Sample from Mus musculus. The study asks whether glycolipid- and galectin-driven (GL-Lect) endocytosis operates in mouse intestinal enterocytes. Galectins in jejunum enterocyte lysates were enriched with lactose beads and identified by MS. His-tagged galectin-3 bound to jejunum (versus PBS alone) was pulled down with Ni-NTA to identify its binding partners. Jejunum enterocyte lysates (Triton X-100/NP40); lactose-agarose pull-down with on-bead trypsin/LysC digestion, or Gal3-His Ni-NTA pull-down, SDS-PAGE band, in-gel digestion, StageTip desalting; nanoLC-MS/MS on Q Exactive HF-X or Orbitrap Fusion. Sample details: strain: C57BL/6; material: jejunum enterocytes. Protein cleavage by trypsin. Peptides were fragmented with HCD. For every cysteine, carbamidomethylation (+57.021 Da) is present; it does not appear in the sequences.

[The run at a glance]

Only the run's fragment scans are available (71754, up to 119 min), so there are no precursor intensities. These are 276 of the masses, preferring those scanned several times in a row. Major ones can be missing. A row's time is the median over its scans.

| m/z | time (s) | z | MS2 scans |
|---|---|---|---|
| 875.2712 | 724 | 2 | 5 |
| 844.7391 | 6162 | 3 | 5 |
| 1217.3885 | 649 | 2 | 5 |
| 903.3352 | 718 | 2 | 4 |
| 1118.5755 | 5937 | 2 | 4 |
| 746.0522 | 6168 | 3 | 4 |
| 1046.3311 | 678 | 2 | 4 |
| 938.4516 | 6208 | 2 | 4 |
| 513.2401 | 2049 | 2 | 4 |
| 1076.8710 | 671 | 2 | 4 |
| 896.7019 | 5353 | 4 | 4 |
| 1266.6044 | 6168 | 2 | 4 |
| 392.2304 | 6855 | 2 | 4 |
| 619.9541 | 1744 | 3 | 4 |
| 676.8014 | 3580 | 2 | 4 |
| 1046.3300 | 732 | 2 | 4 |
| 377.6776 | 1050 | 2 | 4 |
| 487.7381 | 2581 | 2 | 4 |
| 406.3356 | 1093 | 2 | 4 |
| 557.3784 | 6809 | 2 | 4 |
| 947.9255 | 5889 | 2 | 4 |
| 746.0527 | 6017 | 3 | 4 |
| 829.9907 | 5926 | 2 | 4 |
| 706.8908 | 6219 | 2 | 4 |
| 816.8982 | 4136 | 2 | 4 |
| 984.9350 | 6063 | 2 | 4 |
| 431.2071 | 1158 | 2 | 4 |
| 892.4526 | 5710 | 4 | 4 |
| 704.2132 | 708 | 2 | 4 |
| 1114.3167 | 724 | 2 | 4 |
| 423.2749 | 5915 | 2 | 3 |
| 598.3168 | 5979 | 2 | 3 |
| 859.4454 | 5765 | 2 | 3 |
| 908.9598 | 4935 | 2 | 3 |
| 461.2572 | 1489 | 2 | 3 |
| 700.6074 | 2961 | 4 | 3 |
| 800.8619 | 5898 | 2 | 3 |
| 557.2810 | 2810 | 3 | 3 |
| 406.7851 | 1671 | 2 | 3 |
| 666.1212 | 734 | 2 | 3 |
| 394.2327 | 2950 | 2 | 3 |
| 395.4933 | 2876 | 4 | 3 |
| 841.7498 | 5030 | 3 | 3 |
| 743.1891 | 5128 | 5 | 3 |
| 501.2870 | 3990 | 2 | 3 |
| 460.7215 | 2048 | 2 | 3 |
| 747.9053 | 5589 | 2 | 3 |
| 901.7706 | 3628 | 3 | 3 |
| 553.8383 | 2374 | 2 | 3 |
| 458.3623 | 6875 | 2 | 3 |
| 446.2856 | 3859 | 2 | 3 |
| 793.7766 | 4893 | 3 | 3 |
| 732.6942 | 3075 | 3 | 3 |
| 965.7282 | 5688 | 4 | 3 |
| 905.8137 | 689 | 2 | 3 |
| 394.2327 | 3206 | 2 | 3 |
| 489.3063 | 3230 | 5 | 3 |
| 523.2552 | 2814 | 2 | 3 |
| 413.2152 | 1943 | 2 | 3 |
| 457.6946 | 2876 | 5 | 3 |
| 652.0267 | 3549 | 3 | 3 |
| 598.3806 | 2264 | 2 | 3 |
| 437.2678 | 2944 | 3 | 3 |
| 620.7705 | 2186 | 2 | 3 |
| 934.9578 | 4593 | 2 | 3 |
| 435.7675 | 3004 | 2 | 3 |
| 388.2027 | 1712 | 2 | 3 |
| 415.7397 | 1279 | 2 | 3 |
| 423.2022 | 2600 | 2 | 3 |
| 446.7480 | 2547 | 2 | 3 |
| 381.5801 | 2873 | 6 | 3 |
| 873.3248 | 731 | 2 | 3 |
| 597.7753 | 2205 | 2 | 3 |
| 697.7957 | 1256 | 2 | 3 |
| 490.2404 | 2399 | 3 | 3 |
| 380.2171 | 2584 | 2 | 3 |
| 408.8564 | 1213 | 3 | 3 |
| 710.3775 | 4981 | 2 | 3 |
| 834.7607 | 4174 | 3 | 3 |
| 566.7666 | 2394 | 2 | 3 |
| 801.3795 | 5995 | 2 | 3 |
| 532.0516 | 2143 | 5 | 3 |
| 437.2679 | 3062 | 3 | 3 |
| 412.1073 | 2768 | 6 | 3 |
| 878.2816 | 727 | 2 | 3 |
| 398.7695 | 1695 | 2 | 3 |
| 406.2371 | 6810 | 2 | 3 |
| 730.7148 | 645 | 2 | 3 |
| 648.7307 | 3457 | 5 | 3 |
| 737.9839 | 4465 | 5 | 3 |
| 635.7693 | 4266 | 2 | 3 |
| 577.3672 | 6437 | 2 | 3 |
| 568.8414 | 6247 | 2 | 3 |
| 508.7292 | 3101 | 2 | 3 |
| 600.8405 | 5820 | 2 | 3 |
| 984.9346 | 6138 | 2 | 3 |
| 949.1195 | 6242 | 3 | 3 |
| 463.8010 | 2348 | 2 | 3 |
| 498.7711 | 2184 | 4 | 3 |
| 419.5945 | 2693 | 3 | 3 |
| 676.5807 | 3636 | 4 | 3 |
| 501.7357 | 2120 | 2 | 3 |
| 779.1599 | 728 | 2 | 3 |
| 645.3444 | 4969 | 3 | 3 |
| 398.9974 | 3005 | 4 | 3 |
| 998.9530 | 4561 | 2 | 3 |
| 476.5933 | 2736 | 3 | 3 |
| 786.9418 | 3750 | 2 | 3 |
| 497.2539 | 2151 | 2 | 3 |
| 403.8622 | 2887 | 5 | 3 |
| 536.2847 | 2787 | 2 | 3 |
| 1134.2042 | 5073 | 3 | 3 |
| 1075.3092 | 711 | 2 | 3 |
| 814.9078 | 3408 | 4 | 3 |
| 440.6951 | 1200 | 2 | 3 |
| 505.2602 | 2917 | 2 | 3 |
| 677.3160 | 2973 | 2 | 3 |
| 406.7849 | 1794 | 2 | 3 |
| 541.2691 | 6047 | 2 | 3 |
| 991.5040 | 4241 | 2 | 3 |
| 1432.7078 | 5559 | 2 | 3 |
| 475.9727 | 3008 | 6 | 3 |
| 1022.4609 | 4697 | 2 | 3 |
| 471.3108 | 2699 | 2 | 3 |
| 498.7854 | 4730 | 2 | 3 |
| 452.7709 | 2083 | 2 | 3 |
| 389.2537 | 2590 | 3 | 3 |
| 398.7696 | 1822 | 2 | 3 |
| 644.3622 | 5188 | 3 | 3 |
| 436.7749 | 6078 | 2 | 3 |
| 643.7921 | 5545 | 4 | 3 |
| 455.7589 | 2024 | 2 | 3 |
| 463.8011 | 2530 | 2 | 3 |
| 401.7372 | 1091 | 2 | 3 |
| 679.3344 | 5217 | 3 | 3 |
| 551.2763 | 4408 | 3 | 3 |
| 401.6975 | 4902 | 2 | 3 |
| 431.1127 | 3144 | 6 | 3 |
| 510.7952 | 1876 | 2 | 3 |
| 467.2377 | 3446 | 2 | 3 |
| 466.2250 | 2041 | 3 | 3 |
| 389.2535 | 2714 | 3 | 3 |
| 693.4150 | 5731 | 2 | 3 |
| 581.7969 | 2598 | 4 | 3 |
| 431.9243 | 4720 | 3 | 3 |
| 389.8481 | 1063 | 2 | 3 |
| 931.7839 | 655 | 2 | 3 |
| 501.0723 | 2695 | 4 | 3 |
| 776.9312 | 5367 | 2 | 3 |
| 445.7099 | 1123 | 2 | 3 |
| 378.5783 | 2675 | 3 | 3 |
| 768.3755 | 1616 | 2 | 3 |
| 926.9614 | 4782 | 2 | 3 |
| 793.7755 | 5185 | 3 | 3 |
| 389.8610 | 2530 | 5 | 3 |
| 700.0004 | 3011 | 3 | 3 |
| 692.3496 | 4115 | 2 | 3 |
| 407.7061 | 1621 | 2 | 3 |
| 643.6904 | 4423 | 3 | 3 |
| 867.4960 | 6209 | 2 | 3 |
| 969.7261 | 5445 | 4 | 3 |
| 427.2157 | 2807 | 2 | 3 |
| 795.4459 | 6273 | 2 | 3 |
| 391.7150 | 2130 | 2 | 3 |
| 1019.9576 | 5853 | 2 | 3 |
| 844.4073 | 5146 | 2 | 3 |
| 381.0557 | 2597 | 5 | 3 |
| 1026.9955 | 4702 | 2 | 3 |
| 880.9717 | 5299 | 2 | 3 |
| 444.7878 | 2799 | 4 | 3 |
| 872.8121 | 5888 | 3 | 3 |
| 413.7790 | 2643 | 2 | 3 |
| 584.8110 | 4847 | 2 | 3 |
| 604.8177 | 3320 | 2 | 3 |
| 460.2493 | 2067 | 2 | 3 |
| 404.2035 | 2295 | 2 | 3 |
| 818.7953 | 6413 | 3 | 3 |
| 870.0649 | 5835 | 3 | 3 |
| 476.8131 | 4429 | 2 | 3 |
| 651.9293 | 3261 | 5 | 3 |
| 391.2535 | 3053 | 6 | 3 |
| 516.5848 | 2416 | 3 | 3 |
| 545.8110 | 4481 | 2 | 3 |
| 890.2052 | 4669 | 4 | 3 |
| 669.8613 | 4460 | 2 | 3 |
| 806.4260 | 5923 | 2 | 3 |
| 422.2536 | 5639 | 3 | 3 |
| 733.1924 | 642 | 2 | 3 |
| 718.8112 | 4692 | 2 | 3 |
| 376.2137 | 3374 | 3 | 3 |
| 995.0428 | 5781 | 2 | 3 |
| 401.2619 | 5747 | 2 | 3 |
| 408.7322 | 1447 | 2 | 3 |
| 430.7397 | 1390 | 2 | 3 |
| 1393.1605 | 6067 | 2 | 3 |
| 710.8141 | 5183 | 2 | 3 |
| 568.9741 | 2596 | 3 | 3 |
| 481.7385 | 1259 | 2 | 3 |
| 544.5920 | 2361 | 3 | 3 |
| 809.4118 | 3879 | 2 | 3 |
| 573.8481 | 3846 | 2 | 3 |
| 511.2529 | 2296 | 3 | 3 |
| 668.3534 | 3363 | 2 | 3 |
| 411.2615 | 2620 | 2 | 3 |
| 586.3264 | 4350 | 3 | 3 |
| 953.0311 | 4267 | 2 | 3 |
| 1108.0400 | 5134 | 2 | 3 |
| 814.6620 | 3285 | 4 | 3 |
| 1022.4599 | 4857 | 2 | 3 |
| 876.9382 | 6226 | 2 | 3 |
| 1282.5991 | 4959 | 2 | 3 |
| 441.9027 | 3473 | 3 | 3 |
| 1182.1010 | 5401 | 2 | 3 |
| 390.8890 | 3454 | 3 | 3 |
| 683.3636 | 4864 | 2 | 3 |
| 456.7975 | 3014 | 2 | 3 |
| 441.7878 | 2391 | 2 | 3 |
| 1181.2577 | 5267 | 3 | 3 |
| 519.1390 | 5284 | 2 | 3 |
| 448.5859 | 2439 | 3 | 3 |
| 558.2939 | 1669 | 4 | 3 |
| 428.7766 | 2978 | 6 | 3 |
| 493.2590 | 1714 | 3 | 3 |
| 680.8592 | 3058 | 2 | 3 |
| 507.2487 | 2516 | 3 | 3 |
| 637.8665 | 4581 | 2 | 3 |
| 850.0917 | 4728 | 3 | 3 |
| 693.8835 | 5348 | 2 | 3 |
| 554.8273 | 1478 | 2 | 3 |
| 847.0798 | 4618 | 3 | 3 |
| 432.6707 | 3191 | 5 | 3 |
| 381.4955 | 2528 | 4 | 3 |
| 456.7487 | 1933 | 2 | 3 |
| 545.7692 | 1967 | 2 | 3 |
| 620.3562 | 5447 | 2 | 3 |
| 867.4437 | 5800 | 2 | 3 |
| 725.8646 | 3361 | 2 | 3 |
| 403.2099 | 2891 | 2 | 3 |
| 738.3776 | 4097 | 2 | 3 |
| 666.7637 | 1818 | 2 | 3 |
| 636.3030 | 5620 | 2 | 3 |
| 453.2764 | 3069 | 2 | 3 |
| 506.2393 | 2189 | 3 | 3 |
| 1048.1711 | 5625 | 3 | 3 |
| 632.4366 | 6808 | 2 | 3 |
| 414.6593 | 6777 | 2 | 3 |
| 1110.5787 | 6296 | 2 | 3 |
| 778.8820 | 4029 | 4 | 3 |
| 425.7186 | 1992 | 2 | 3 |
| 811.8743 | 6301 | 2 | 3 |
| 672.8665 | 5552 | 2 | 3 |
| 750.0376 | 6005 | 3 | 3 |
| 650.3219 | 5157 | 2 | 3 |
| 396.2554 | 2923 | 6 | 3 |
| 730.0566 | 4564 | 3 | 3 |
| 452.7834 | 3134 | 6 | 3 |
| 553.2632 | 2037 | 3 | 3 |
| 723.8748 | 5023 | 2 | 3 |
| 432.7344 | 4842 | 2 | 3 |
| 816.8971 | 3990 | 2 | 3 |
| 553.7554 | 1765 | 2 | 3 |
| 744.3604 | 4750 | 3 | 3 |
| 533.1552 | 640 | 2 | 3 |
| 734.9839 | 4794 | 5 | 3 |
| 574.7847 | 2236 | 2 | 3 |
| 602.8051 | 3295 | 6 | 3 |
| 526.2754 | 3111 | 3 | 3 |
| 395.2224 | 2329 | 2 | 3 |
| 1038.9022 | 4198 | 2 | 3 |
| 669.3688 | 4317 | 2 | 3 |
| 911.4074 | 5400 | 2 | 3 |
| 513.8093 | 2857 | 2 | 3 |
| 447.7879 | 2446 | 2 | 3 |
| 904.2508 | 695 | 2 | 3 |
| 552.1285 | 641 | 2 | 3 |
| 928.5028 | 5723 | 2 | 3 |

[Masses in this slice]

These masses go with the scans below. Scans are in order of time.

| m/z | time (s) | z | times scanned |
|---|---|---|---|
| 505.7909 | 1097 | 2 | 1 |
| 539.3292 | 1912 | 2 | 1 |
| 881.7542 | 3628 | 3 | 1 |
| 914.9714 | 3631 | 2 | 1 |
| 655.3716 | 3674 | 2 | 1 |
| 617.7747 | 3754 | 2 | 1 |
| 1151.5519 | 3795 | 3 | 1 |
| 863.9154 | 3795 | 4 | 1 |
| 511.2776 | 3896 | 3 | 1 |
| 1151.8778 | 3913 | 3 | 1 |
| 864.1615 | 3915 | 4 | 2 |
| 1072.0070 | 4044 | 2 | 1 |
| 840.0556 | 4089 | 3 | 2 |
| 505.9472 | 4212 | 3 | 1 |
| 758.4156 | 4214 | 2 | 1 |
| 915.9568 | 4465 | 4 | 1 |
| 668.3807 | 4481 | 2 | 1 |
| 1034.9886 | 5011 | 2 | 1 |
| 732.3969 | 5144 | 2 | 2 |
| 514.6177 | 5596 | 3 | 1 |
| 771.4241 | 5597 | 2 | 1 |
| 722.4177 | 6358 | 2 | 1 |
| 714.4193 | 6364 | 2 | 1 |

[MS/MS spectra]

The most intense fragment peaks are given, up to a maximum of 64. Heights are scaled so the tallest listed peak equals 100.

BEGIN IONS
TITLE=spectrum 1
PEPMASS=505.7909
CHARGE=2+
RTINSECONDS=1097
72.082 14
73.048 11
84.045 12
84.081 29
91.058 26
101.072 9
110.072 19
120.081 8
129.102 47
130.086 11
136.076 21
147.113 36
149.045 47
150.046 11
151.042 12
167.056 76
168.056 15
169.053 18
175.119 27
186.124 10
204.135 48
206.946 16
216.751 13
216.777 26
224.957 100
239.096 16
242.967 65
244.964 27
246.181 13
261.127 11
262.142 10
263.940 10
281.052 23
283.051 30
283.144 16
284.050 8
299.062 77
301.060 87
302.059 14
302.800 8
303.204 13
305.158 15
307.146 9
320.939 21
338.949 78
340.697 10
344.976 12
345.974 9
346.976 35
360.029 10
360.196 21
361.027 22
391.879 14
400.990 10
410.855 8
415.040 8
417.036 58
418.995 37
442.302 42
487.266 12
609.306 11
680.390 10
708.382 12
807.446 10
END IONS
Likeliest peptide: RLHDSVVGK, 0.90
Ion assignments: 204.135 [y2], 129.102 [y1-H2O], 147.113 [y1], 84.081 [imm. K-NH3], 110.072 [imm. H], 305.158 [b5++], 72.082 [imm. V], 303.204 [y3], 708.382 [b6], 130.086 [y1-NH3], 609.306 [b5], 186.124 [y2-H2O], 807.446 [b7]

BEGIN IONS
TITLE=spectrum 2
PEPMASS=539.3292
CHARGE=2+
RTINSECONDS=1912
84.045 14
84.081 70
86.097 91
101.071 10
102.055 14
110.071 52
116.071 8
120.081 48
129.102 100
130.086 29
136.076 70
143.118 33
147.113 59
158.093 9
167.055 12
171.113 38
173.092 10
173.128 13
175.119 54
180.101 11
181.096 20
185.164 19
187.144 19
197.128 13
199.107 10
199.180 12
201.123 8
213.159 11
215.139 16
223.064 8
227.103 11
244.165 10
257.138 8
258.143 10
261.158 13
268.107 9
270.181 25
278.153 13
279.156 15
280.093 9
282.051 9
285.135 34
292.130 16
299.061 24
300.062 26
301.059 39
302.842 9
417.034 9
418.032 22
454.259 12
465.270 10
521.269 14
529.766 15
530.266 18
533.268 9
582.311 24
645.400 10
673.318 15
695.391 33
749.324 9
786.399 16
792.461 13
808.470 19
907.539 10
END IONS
Likeliest peptide: AVVIIQAHAR, 0.99
Ion assignments: 86.097 [imm. L/I], 175.119 [y1], 110.071 [imm. H], 171.113 [b2], 143.118 [a2], 695.391 [y6], 270.181 [b3], 582.311 [y5], 808.470 [y7], 84.045 [imm. Q-NH3], 454.259 [y4], 907.539 [y8], 101.071 [imm. Q], 158.093 [y1-NH3]

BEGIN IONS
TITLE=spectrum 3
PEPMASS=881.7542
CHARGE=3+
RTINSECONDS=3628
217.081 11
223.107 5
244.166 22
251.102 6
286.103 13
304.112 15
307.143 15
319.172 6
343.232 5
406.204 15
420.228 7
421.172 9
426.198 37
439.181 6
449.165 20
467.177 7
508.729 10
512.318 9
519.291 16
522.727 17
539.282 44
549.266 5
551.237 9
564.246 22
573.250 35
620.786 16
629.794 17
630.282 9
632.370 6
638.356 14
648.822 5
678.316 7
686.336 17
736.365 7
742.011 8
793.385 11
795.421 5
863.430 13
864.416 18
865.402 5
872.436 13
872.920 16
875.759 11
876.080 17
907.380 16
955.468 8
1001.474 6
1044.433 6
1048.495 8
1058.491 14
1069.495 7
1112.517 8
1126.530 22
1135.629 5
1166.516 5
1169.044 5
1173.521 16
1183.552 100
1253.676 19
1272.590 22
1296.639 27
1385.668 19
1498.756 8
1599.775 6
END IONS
Likeliest peptide: RCEAFGWHTIIVDGHSVEELCK, 0.99
Ion assignments: 573.250 [b9++], 1272.590 [y11], 564.246 [b9-H2O++], 1385.668 [y12], 864.416 [y7], 629.794 [b10++], 686.336 [b11++], 876.080 [prec-NH3+++], 522.727 [b8++], 620.786 [b10-H2O++], 1173.521 [y10], 907.380 [b7], 307.143 [y2], 1058.491 [y9], 875.759 [prec-H2O+++], 793.385 [b13++], 1112.517 [b19++], 1498.756 [y13], 420.228 [y3], 678.316 [y5], 1044.433 [b8], 1001.474 [y8], 549.266 [y4], 1169.044 [b20++]
Looks chimeric with: SESYIGGNCYILSGSR [z=2] - 217.081 [b2], 304.112 [b3], 319.172 [y3], 406.204 [y4], 467.177 [b4], 519.291 [y5], 632.370 [y6], 955.468 [y8], 1126.530 [y10], 1183.552 [y11], 1296.639 [y12]

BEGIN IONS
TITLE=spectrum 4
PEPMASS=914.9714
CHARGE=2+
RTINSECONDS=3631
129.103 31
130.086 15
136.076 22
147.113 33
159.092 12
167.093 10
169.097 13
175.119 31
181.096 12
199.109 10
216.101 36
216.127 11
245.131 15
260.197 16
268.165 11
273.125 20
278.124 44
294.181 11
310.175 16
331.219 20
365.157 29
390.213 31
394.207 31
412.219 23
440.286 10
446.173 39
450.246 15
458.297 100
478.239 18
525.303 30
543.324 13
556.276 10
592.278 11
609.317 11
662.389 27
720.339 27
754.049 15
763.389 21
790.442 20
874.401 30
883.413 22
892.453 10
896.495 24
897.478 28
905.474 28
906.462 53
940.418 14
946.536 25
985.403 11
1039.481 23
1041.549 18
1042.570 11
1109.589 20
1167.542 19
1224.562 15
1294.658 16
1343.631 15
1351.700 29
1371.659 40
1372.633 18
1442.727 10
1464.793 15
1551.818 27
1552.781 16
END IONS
Likeliest peptide: unknown

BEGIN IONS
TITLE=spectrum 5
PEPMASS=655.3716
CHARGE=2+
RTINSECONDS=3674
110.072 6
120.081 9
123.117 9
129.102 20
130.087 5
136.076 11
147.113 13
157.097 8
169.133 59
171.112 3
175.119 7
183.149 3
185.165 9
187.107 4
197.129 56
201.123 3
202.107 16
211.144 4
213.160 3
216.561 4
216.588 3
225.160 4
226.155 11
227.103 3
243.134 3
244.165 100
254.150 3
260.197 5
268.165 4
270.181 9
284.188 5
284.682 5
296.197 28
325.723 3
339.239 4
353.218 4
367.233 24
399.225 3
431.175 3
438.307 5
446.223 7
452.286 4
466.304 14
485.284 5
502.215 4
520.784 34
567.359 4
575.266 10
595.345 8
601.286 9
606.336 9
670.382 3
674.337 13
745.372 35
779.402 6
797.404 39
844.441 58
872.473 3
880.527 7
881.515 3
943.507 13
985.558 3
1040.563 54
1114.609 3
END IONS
Likeliest peptide: VGIPVVAVESDPK, 0.99
Ion assignments: 244.165 [y2], 169.133 [internal-PV-CO], 844.441 [y8], 197.129 [internal-PV], 1040.563 [y10], 745.372 [y7], 520.784 [y10++], 296.197 [internal-PVV], 367.233 [b4], 129.102 [a2], 466.304 [b5], 943.507 [y9], 147.113 [y1], 674.337 [y6], 226.155 [y2-H2O], 575.266 [y5], 270.181 [b3], 595.345 [internal-PVVAVE], 157.097 [b2], 446.223 [y4], 130.087 [y1-NH3], 438.307 [a5], 211.144 [internal-IP], 268.165 [internal-GIP], 339.239 [a4], 183.149 [internal-IP-CO], 171.112 [internal-GI], 431.175 [internal-VESD], 399.225 [internal-VAVE]

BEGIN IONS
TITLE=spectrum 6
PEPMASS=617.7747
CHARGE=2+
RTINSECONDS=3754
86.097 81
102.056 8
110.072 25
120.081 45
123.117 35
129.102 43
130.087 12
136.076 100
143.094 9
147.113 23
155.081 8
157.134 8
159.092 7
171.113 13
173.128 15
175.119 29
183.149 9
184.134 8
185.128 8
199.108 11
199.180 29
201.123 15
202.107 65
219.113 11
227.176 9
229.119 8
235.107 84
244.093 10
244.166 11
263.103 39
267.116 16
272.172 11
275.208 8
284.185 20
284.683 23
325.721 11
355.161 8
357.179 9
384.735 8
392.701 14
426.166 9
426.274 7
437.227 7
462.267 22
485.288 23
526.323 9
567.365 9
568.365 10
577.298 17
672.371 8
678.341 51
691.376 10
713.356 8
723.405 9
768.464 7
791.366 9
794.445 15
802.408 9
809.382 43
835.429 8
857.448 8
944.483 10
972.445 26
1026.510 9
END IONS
Likeliest peptide: DFYMTDSISR, 0.99
Ion assignments: 136.076 [imm. Y], 235.107 [a2], 86.097 [imm. L/I], 678.341 [y6], 120.081 [imm. F], 809.382 [y7], 263.103 [b2], 175.119 [y1], 972.445 [y8], 462.267 [y4], 577.298 [y5], 173.128 [internal-SI-CO], 201.123 [internal-SI], 791.366 [y7-H2O], 426.166 [b3]

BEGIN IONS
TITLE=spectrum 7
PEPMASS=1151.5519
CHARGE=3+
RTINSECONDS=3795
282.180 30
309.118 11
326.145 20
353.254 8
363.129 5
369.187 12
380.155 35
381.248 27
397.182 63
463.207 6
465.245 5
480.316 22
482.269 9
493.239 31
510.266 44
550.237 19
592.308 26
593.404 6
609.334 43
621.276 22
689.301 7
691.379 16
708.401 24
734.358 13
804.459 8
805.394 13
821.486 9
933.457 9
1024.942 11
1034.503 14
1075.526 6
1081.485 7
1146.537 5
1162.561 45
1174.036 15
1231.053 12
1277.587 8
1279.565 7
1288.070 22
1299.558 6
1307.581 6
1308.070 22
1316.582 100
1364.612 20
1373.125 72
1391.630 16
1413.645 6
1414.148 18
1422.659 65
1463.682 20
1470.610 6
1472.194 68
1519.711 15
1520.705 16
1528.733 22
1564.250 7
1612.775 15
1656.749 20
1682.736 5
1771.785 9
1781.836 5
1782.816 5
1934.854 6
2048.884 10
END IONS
Likeliest peptide: NNPAIVVIGNNGQINYDHQNDGATQALASCQR, 0.99
Ion assignments: 1316.582 [y24++], 1373.125 [y25++], 1472.194 [y27++], 1422.659 [y26++], 397.182 [b4], 1162.561 [y11], 510.266 [b5], 609.334 [b6], 380.155 [b4-NH3], 493.239 [b5-NH3], 282.180 [internal-PAI], 381.248 [internal-PAIV], 592.308 [b6-NH3], 708.401 [b7], 1288.070 [y23++], 1308.070 [y24-NH3++], 480.316 [internal-PAIVV], 621.276 [y5], 1528.733 [y28++], 1364.612 [y25-NH3++], 1463.682 [y27-NH3++], 326.145 [b3], 1656.749 [y15], 550.237 [y4], 1414.148 [y26-NH3++], 1391.630 [y13], 691.379 [b7-NH3], 1612.775 [y30++], 1174.036 [y21++], 1034.503 [y9], 805.394 [y7], 734.358 [y6], 369.187 [a4], 1231.053 [y22++], 1024.942 [y18++], 309.118 [b3-NH3], 2048.884 [y18], 1771.785 [y16], 821.486 [b8], 482.269 [a5], 933.457 [y8], 1277.587 [y12], 804.459 [b8-NH3], 1279.565 [y23-NH3++], 1081.485 [y19++], 1564.250 [y29++], 593.404 [internal-PAIVVI], 1307.581 [y24-H2O++], 1413.645 [y26-H2O++], 1075.526 [y30+++], 463.207 [y3]

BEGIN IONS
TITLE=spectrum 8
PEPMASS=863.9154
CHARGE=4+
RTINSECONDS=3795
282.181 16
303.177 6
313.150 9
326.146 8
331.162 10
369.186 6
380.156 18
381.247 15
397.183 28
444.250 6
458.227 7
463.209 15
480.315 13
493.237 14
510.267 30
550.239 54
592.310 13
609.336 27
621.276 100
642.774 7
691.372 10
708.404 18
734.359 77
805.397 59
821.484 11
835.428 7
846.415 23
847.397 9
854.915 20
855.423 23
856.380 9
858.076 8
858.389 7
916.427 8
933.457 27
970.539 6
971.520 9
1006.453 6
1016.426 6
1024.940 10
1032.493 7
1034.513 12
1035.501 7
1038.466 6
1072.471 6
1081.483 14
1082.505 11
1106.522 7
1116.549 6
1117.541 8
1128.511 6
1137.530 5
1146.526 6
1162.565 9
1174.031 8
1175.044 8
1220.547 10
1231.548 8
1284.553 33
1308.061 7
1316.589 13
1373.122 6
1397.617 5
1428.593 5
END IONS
The same neutral mass as scan 7, in a different charge state and at about the same time. Shared peaks include scan 7's y8, y9, y11, y18++, y19++, y21++, y24++ and y25++.
Likeliest peptide: NNPAIVVIGNNGQINYDHQNDGATQALASCQR, 0.99
Ion assignments: 621.276 [y5], 734.359 [y6], 805.397 [y7], 550.239 [y4], 510.267 [b5], 397.183 [b4], 609.336 [b6], 933.457 [y8], 708.404 [b7], 380.156 [b4-NH3], 282.181 [internal-PAI], 463.209 [y3], 381.247 [internal-PAIV], 1081.483 [y19++], 493.237 [b5-NH3], 592.310 [b6-NH3], 480.315 [internal-PAIVV], 1316.589 [y24++], 1034.513 [y9], 821.484 [b8], 691.372 [b7-NH3], 1024.940 [y18++], 1162.565 [y11], 326.146 [b3], 916.427 [y8-NH3], 1174.031 [y21++], 458.227 [y8-H2O++], 1308.061 [y24-NH3++], 303.177 [y2], 1072.471 [y19-H2O++], 369.186 [a4], 1373.122 [y25++], 1016.426 [y18-NH3++], 1137.530 [b21-NH3++]

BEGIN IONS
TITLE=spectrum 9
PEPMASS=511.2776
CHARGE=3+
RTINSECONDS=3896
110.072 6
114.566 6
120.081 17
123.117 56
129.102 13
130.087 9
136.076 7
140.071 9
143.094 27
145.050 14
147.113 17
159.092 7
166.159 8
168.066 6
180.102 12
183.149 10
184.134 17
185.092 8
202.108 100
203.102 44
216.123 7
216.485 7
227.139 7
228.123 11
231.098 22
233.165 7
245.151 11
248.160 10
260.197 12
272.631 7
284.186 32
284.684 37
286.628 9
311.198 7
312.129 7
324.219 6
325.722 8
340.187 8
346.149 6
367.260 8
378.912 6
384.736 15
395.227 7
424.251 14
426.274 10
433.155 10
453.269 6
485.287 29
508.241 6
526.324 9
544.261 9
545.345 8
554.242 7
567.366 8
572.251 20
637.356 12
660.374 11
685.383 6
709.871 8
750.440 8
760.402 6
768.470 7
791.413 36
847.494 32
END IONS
Likeliest peptide: IM(+15.99)SSHLPIELFTK, 0.99
Ion assignments: 847.494 [y7], 572.251 [b5], 120.081 [imm. F], 147.113 [y1], 424.251 [y7++], 129.102 [y1-H2O], 637.356 [y5], 248.160 [y2], 286.628 [b5++], 130.087 [y1-NH3], 709.871 [y12++], 750.440 [y6], 554.242 [b5-H2O], 395.227 [y3], 110.072 [imm. H]

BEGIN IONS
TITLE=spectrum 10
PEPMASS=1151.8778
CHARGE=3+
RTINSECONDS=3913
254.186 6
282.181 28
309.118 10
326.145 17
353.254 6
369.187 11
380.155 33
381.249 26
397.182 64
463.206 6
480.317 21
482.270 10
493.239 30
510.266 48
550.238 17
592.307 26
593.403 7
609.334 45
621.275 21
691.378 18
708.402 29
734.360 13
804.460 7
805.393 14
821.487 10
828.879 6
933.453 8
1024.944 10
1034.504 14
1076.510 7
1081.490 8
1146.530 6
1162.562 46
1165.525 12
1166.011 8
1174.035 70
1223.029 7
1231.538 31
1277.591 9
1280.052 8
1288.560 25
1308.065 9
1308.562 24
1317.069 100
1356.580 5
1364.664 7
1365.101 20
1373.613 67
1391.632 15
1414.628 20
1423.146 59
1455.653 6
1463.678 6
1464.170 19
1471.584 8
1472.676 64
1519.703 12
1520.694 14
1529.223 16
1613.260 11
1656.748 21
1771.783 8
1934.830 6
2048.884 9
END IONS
Compared with scan 7, the neutral mass is about 0.98 Da heavier. Shared peaks include that scan's y12, y13, y15, y16, y18, y18++, y19++ and y21++. Shifted by that mass, divided by the ion's charge: scan 7's y22++ to 1231.538, y23++ to 1288.560, y24++ to 1317.069, y25++ to 1373.613, y26++ to 1423.146.
Likeliest peptide: NNPAIVVIGNN(+0.98)GQINYDHQNDGATQALASCQR, 0.98
Ion assignments: 1317.069 [y24++], 1174.035 [y21++], 1373.613 [y25++], 1472.676 [y27++], 397.182 [b4], 1423.146 [y26++], 510.266 [b5], 1162.562 [y11], 609.334 [b6], 380.155 [b4-NH3], 1231.538 [y22++], 493.239 [b5-NH3], 708.402 [b7], 282.181 [internal-PAI], 381.249 [internal-PAIV], 592.307 [b6-NH3], 1288.560 [y23++], 1308.562 [y24-NH3++], 621.275 [y5], 1656.748 [y15], 480.317 [internal-PAIVV], 1414.628 [y26-NH3++], 1365.101 [y25-NH3++], 1464.170 [y27-NH3++], 691.378 [b7-NH3], 550.238 [y4], 326.145 [b3], 1529.223 [y28++], 1391.632 [y13], 805.393 [y7], 1034.504 [y9], 734.360 [y6], 369.187 [a4], 1613.260 [y30++], 1024.944 [y18++], 821.487 [b8], 309.118 [b3-NH3], 482.270 [a5], 1277.591 [y12], 1308.065 [y24-H2O++], 2048.884 [y18], 933.453 [y8], 1280.052 [y23-NH3++], 1771.783 [y16], 1081.490 [y19++], 1223.029 [y22-NH3++], 804.460 [b8-NH3], 593.403 [internal-PAIVVI], 828.879 [y15++], 1463.678 [y27-H2O++], 463.206 [y3], 1934.830 [y17], 1146.530 [b21++]

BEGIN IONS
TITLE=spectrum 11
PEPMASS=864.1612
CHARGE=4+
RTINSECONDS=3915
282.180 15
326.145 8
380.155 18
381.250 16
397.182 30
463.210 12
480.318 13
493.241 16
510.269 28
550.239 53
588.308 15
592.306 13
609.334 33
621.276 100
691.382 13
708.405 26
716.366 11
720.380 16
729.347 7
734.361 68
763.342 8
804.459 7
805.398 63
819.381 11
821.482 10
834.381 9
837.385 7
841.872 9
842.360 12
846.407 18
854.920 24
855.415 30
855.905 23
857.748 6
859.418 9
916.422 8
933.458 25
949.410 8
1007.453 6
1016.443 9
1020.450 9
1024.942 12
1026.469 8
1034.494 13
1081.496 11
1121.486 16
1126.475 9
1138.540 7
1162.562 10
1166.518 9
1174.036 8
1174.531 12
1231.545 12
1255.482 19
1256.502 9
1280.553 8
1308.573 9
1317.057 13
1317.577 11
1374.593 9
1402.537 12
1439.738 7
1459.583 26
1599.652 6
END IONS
The same neutral mass as scan 10, at another charge and at about the same time. The peaks in common include scan 10's y8, y9, y11, y18++, y19++, y21++, y22++ and y24++.
Likeliest peptide: NNPAIVVIGNN(+0.98)GQINYDHQNDGATQALASCQR, 0.90
Ion assignments: 621.276 [y5], 734.361 [y6], 805.398 [y7], 550.239 [y4], 609.334 [b6], 397.182 [b4], 510.269 [b5], 708.405 [b7], 933.458 [y8], 380.155 [b4-NH3], 381.250 [internal-PAIV], 493.241 [b5-NH3], 282.180 [internal-PAI], 1034.494 [y9], 1317.057 [y24++], 592.306 [b6-NH3], 480.318 [internal-PAIVV], 691.382 [b7-NH3], 1174.531 [y21++ 13C], 463.210 [y3], 1231.545 [y22++], 1024.942 [y18++], 1081.496 [y19++], 1162.562 [y11], 821.482 [b8], 1016.443 [y18-NH3++], 1166.518 [b22-NH3++], 1308.573 [y24-NH3++], 1374.593 [y13-NH3], 916.422 [y8-NH3], 1174.036 [y21++], 326.145 [b3], 804.459 [b8-NH3]

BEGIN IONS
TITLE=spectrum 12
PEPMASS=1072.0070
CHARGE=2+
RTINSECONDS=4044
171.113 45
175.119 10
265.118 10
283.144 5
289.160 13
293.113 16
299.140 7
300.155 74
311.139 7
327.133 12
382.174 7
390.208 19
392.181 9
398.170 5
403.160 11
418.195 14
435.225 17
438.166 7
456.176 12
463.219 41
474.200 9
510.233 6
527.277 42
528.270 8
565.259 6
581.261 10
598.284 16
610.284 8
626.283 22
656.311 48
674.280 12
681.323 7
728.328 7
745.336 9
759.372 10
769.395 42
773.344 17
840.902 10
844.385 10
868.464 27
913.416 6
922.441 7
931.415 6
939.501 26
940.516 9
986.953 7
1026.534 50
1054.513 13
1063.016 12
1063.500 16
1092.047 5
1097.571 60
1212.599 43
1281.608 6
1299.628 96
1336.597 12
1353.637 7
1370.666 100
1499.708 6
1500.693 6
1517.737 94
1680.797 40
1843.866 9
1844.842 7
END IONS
Likeliest peptide: AVEYYFASDASAVIEHTNR, 0.99
Ion assignments: 1370.666 [y13], 1299.628 [y12], 1517.737 [y14], 300.155 [b3], 1097.571 [y10], 1026.534 [y9], 656.311 [y5], 171.113 [b2], 1212.599 [y11], 769.395 [y6], 463.219 [b4], 1680.797 [y15], 868.464 [y7], 939.501 [y8], 626.283 [b5], 390.208 [y3], 773.344 [b6], 435.225 [a4], 1063.500 [prec-NH3++], 293.113 [internal-EY], 598.284 [y11-NH3++], 289.160 [y2], 456.176 [internal-EYY], 327.133 [internal-YY], 265.118 [internal-EY-CO], 759.372 [y14++], 840.902 [y15++], 844.385 [b7], 175.119 [y1], 474.200 [internal-YYF], 1843.866 [y16], 392.181 [internal-VEY], 299.140 [internal-YY-CO], 438.166 [internal-EYY-H2O], 922.441 [y16++], 986.953 [y17++], 1353.637 [y13-NH3], 311.139 [internal-YF], 382.174 [internal-YFA], 1281.608 [y12-H2O], 931.415 [b8], 913.416 [b8-H2O], 283.144 [internal-YF-CO]

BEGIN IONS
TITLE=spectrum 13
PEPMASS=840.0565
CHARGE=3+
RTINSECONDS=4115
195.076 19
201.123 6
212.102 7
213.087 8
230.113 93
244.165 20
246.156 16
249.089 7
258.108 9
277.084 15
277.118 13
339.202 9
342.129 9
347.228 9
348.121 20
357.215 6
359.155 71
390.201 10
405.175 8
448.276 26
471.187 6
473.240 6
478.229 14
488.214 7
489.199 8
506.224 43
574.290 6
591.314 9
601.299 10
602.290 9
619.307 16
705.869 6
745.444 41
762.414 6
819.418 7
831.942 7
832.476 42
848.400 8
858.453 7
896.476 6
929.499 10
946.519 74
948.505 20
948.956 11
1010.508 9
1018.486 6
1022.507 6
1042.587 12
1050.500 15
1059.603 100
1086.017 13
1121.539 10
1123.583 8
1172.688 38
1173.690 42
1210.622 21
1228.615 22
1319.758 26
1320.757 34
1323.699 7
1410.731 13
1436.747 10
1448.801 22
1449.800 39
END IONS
Likeliest peptide: M(+15.99)EAAGFTVSGADHPICPVMLGDAR, 0.90
Ion assignments: 1228.615 [y11], 348.121 [b3], 246.156 [y2], 277.084 [b2], 1050.500 [y20++], 1086.017 [y21++], 1121.539 [y22++], 213.087 [b2-CH4SO], 848.400 [y16++], 858.453 [y8], 249.089 [a2], 1018.486 [y9]

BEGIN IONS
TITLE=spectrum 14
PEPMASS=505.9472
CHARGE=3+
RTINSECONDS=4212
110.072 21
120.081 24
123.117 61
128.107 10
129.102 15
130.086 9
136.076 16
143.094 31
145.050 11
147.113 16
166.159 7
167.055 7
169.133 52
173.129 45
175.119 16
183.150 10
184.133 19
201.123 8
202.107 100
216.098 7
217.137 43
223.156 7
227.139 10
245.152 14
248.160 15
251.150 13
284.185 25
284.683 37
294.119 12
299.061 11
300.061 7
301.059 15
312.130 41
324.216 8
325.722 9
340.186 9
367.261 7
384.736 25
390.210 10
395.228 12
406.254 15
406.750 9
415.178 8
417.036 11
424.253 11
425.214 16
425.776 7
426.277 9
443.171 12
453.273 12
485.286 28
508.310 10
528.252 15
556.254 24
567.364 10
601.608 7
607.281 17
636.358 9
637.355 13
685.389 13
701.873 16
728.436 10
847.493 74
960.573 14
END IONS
Against scan 9, this peptide measures about 15.99 Da lighter. Shared peaks include that scan's y1, y2, y3, y5, y7 and y7++. Moved by the same mass, divided by the ion's charge: that scan's b5 to 556.254, y12++ to 701.873.
Likeliest peptide: IMSSHLPIELFTK, 0.99
Ion assignments: 847.493 [y7], 217.137 [a2], 312.130 [internal-SSH], 120.081 [imm. F], 556.254 [b5], 110.072 [imm. H], 701.873 [y12++], 147.113 [y1], 425.214 [internal-SSHL], 129.102 [y1-H2O], 248.160 [y2], 960.573 [y8], 637.355 [y5], 294.119 [internal-SSH-H2O], 453.273 [internal-LPIE], 443.171 [internal-MSSH], 395.228 [y3], 424.253 [y7++], 508.310 [y4], 340.186 [internal-PIE], 636.358 [y11++], 130.086 [y1-NH3]

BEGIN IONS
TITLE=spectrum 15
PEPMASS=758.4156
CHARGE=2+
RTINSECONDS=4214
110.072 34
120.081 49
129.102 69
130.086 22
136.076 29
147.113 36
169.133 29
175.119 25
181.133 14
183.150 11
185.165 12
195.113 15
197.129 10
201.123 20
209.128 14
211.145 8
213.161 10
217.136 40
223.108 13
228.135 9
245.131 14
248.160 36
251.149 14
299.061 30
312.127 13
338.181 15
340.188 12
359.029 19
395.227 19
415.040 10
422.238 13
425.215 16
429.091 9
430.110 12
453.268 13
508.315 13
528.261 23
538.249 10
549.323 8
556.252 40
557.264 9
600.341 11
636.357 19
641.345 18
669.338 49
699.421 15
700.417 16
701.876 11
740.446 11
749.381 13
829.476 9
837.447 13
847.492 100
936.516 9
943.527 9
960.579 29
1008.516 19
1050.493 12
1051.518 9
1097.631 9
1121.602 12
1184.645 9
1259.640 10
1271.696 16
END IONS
Same neutral mass as scan 14, in a different charge state and at about the same time. The peaks in common include that scan's y1, y2, y3, y4, y7, y8, y11++ and y12++.
Likeliest peptide: IMSSHLPIELFTK, 0.99
Ion assignments: 847.492 [y7], 129.102 [y1-H2O], 120.081 [imm. F], 669.338 [b6], 556.252 [b5], 217.136 [a2], 248.160 [y2], 147.113 [y1], 110.072 [imm. H], 960.579 [y8], 528.261 [a5], 130.086 [y1-NH3], 636.357 [y11++], 395.227 [y3], 1008.516 [b9], 641.345 [a6], 425.215 [internal-SSHL], 1271.696 [y11], 338.181 [internal-SHL], 251.149 [internal-HL], 245.131 [b2], 312.127 [internal-SSH], 508.315 [y4], 453.268 [internal-LPIE], 340.188 [internal-PIE], 1121.602 [b10], 701.876 [y12++], 600.341 [internal-PIELF], 183.150 [internal-LP-CO], 538.249 [b5-H2O], 1184.645 [y10], 1097.631 [y9], 829.476 [y7-H2O], 211.145 [internal-LP], 549.323 [y9++]

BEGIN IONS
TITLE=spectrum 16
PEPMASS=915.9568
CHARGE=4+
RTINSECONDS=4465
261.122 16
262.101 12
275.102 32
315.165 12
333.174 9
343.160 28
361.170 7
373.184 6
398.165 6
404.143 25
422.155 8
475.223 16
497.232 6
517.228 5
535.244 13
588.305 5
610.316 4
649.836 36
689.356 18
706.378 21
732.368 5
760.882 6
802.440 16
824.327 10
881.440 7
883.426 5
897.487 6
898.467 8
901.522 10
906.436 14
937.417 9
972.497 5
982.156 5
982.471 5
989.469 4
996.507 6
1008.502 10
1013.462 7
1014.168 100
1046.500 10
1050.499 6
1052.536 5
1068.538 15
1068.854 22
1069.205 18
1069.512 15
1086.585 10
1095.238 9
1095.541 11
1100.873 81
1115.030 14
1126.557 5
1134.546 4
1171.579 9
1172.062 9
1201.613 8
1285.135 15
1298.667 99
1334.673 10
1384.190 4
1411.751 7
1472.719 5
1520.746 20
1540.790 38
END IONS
Likeliest peptide: SSSVPYPFQVNLLHNSEGRQEQILLSSDSASDR, 0.99
Ion assignments: 1014.168 [y27+++], 1100.873 [y29+++], 343.160 [b4-H2O], 1520.746 [y27++], 1285.135 [y23++], 1068.538 [y28+++], 1115.030 [y20++], 535.244 [y5], 262.101 [b3], 1095.541 [b30+++], 1046.500 [y19++], 1334.673 [y24++], 824.327 [y8], 937.417 [y9], 333.174 [a4], 1171.579 [y21++], 361.170 [b4], 881.440 [y16++], 1050.499 [y10], 373.184 [internal-PFQ], 517.228 [y5-H2O], 732.368 [internal-PYPFQV], 989.469 [y18++]

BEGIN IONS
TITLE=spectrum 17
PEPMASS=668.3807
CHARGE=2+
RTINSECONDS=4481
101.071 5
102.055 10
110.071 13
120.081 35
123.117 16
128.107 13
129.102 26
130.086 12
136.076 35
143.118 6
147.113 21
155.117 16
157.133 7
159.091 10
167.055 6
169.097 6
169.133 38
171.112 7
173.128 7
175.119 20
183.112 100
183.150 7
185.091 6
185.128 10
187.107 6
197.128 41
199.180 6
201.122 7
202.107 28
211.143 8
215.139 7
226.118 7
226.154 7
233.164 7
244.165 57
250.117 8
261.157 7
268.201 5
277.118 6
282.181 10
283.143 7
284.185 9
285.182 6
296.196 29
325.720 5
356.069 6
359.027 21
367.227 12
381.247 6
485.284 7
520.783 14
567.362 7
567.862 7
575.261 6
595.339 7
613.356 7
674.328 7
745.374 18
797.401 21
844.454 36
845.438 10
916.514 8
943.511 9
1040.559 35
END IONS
Against scan 5, this peptide measures about 26.02 Da heavier. Recurring here: scan 5's y1, y2, y5, y6, y7, y9, y10 and y10++. Moved by the same mass: scan 5's b2 to 183.112, b3 to 296.196.
Likeliest peptide: (+26.02)-VGIPVVAVESDPK, 0.85
Ion assignments: 183.112 [b2], 244.165 [y2], 1040.559 [y10], 296.196 [b3], 129.102 [y1-H2O], 147.113 [y1], 745.374 [y7], 155.117 [a2], 520.783 [y10++], 130.086 [y1-NH3], 102.055 [imm. E], 943.511 [y9], 674.328 [y6], 226.154 [y2-H2O], 575.261 [y5], 268.201 [a3]

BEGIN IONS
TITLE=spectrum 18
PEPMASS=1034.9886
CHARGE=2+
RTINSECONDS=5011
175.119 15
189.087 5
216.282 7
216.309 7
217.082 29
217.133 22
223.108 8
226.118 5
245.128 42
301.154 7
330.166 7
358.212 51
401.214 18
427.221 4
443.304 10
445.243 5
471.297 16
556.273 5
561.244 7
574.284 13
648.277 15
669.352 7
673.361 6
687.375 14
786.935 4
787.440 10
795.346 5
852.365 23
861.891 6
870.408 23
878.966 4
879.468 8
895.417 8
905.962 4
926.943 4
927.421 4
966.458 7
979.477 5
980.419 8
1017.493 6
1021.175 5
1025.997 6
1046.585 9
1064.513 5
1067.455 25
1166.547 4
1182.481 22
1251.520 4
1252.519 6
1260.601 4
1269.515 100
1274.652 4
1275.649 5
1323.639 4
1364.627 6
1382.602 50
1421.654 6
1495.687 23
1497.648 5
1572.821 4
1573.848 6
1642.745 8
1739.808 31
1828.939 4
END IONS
Likeliest peptide: SEIPFLISDSQGFSCPER, 0.99
Ion assignments: 1269.515 [y11], 358.212 [internal-IPF], 1382.602 [y12], 245.128 [internal-PF], 1739.808 [y15], 217.082 [b2], 1067.455 [y9], 870.408 [y15++], 852.365 [y7], 1495.687 [y13], 217.133 [internal-PF-CO], 1182.481 [y10], 401.214 [y3], 471.297 [internal-IPFL], 175.119 [y1], 648.277 [y5], 687.375 [b6], 574.284 [b5], 1642.745 [y14], 980.419 [y8], 330.166 [b3], 561.244 [y4], 669.352 [b6-H2O], 861.891 [y15-NH3++], 1252.519 [y11-H2O 13C], 795.346 [y6], 189.087 [a2], 556.273 [b5-H2O], 1251.520 [y11-H2O], 427.221 [b4], 926.943 [y16++]

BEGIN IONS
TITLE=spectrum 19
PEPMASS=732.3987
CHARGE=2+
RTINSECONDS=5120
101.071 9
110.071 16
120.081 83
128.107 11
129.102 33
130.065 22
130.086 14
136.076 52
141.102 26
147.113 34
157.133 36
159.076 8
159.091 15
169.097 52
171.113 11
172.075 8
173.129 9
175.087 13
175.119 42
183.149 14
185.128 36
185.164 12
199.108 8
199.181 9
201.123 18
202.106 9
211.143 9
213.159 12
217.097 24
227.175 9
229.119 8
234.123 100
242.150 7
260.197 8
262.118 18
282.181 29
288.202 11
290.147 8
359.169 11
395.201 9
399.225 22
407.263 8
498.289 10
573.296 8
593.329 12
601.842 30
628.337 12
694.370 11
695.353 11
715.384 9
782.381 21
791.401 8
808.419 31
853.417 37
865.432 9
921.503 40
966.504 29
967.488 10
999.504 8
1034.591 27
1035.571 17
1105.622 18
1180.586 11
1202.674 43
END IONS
Likeliest peptide: NFPALLNTGEFLK, 0.99
Ion assignments: 234.123 [a2], 120.081 [imm. F], 1202.674 [y11], 921.503 [y8], 147.113 [y1], 129.102 [y1-H2O], 808.419 [y7], 601.842 [y11++], 282.181 [internal-PAL], 1034.591 [y9], 262.118 [b2], 1105.622 [y10], 130.086 [y1-NH3], 593.329 [y5], 694.370 [y6], 359.169 [b3], 260.197 [y2], 407.263 [y3]

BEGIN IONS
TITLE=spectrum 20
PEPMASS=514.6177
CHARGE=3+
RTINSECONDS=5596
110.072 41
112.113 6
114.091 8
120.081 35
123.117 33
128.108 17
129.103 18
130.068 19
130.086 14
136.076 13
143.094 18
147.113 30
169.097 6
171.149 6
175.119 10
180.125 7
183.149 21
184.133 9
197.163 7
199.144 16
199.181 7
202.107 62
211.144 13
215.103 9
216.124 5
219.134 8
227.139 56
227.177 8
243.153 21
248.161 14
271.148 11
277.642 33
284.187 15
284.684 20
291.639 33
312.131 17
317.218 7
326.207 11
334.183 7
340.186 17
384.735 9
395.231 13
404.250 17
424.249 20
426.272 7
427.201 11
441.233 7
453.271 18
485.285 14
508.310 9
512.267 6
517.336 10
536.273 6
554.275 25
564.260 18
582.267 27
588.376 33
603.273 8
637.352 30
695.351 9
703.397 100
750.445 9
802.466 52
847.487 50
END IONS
Relative to scan 14, this peptide measures about 26.01 Da heavier. Recurring here: that scan's y1, y2, y3, y4, y5, y7 and y7++. Shifted by that mass: scan 14's b5 to 582.267.
Likeliest peptide: (+26.02)-IMSSHLPIELFTK, 0.85
Ion assignments: 847.487 [y7], 110.072 [imm. H], 120.081 [imm. F], 291.639 [b5++], 637.352 [y5], 147.113 [y1], 582.267 [b5], 554.275 [a5], 243.153 [a2], 424.249 [y7++], 564.260 [b5-H2O], 129.103 [y1-H2O], 453.271 [internal-LPIE], 312.131 [internal-SSH], 340.186 [internal-PIE], 130.086 [y1-NH3], 248.161 [y2], 395.231 [y3], 427.201 [b4-H2O], 271.148 [b2], 750.445 [y6], 695.351 [b6], 508.310 [y4], 112.113 [a1]

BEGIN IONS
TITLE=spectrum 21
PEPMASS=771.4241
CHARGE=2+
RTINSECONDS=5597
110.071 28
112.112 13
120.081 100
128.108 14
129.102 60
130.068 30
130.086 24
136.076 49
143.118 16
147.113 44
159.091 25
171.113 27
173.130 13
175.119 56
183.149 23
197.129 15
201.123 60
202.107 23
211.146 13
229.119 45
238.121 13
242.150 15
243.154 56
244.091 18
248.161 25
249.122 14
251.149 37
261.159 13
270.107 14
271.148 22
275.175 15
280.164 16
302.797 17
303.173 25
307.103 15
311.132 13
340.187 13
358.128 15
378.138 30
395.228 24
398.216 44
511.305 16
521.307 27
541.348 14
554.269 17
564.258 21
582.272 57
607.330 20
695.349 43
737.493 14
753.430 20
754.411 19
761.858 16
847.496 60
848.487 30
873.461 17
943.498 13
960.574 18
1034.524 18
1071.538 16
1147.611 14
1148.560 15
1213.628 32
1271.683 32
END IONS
The same neutral mass as scan 20, in a different charge state and at about the same time. Recurring here: scan 20's b2, b5, b6, y1, y2, y3 and y7.
Likeliest peptide: (+26.02)-IMSSHLPIELFTK, 0.85
Ion assignments: 120.081 [imm. F], 129.102 [y1-H2O], 847.496 [y7], 582.272 [b5], 243.154 [a2], 147.113 [y1], 695.349 [b6], 1271.683 [y11], 110.071 [imm. H], 248.161 [y2], 130.086 [y1-NH3], 395.228 [y3], 271.148 [b2], 564.258 [b5-H2O], 960.574 [y8], 1034.524 [b9], 1147.611 [b10], 340.187 [internal-PIE], 112.112 [a1]

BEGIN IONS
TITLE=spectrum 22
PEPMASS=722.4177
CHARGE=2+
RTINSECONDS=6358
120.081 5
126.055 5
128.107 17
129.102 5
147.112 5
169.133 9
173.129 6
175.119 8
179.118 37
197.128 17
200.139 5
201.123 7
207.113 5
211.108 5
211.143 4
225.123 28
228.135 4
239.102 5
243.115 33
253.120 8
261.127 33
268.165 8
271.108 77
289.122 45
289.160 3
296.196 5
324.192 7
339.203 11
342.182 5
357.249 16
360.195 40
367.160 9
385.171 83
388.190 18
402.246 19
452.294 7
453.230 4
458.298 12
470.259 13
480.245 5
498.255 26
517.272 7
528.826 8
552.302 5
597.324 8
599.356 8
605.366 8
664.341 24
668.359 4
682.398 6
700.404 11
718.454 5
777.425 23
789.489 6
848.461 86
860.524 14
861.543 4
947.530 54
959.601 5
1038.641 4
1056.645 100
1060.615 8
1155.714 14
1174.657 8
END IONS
Likeliest peptide: (+42.01)-M(+15.99)VVPVAALFTPLK, 0.75
Ion assignments: 1056.645 [y10], 271.108 [b2-H2O], 289.122 [b2], 360.195 [a3], 261.127 [a2], 225.123 [b2-CH4SO], 388.190 [b3], 357.249 [y3], 860.524 [y8], 1155.714 [y11], 458.298 [y4], 339.203 [internal-PVAA], 268.165 [internal-PVA], 605.366 [y5], 528.826 [y10++], 599.356 [internal-PVAALF], 324.192 [b3-CH4SO], 789.489 [y7], 120.081 [imm. F], 718.454 [y6], 296.196 [internal-VVP], 959.601 [y9], 129.102 [y1-H2O], 147.112 [y1], 1038.641 [y10-H2O]

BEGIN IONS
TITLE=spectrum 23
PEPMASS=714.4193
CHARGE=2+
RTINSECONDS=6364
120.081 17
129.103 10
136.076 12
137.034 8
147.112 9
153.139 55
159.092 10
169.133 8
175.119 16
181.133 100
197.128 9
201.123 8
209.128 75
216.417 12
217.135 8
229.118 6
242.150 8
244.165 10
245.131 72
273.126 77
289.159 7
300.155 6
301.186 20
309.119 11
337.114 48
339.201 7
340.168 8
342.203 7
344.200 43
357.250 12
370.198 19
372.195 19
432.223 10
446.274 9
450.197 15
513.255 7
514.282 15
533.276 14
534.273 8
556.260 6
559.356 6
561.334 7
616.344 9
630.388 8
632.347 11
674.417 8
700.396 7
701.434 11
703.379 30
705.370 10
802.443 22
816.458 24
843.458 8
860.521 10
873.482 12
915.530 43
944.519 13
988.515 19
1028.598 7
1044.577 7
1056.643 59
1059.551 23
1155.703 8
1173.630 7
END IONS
Likeliest peptide: (+42.01)-MVVPVAALFTPLK, 0.35
Ion assignments: 273.126 [b2], 245.131 [a2], 1056.643 [y10], 344.200 [a3], 372.195 [b3], 120.081 [imm. F], 357.250 [y3], 129.103 [y1-H2O], 860.521 [y8], 147.112 [y1], 1155.703 [y11], 242.150 [internal-VAA], 339.201 [internal-PVAA]

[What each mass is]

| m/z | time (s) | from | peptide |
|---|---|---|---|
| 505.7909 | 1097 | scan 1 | RLHDSVVGK |
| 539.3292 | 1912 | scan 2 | AVVIIQAHAR |
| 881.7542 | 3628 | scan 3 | RCEAFGWHTIIVDGHSVEELCK |
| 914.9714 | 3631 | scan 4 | unknown |
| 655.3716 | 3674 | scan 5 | VGIPVVAVESDPK |
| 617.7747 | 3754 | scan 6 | DFYMTDSISR |
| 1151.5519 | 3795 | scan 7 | NNPAIVVIGNNGQINYDHQNDGATQALASCQR |
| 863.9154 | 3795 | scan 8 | NNPAIVVIGNNGQINYDHQNDGATQALASCQR |
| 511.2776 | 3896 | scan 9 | IM(+15.99)SSHLPIELFTK |
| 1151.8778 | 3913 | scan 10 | NNPAIVVIGNN(+0.98)GQINYDHQNDGATQALASCQR |
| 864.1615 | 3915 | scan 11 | NNPAIVVIGNN(+0.98)GQINYDHQNDGATQALASCQR |
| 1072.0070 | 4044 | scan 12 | AVEYYFASDASAVIEHTNR |
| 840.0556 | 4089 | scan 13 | M(+15.99)EAAGFTVSGADHPICPVMLGDAR |
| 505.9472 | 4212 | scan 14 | IMSSHLPIELFTK |
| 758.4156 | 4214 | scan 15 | IMSSHLPIELFTK |
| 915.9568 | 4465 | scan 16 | SSSVPYPFQVNLLHNSEGRQEQILLSSDSASDR |
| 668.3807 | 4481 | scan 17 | (+26.02)-VGIPVVAVESDPK |
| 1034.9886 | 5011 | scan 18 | SEIPFLISDSQGFSCPER |
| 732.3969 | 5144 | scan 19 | NFPALLNTGEFLK |
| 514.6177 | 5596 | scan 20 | (+26.02)-IMSSHLPIELFTK |
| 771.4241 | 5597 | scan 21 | (+26.02)-IMSSHLPIELFTK |
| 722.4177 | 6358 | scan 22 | (+42.01)-M(+15.99)VVPVAALFTPLK (uncertain) |
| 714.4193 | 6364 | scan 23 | (+42.01)-MVVPVAALFTPLK (only a guess) |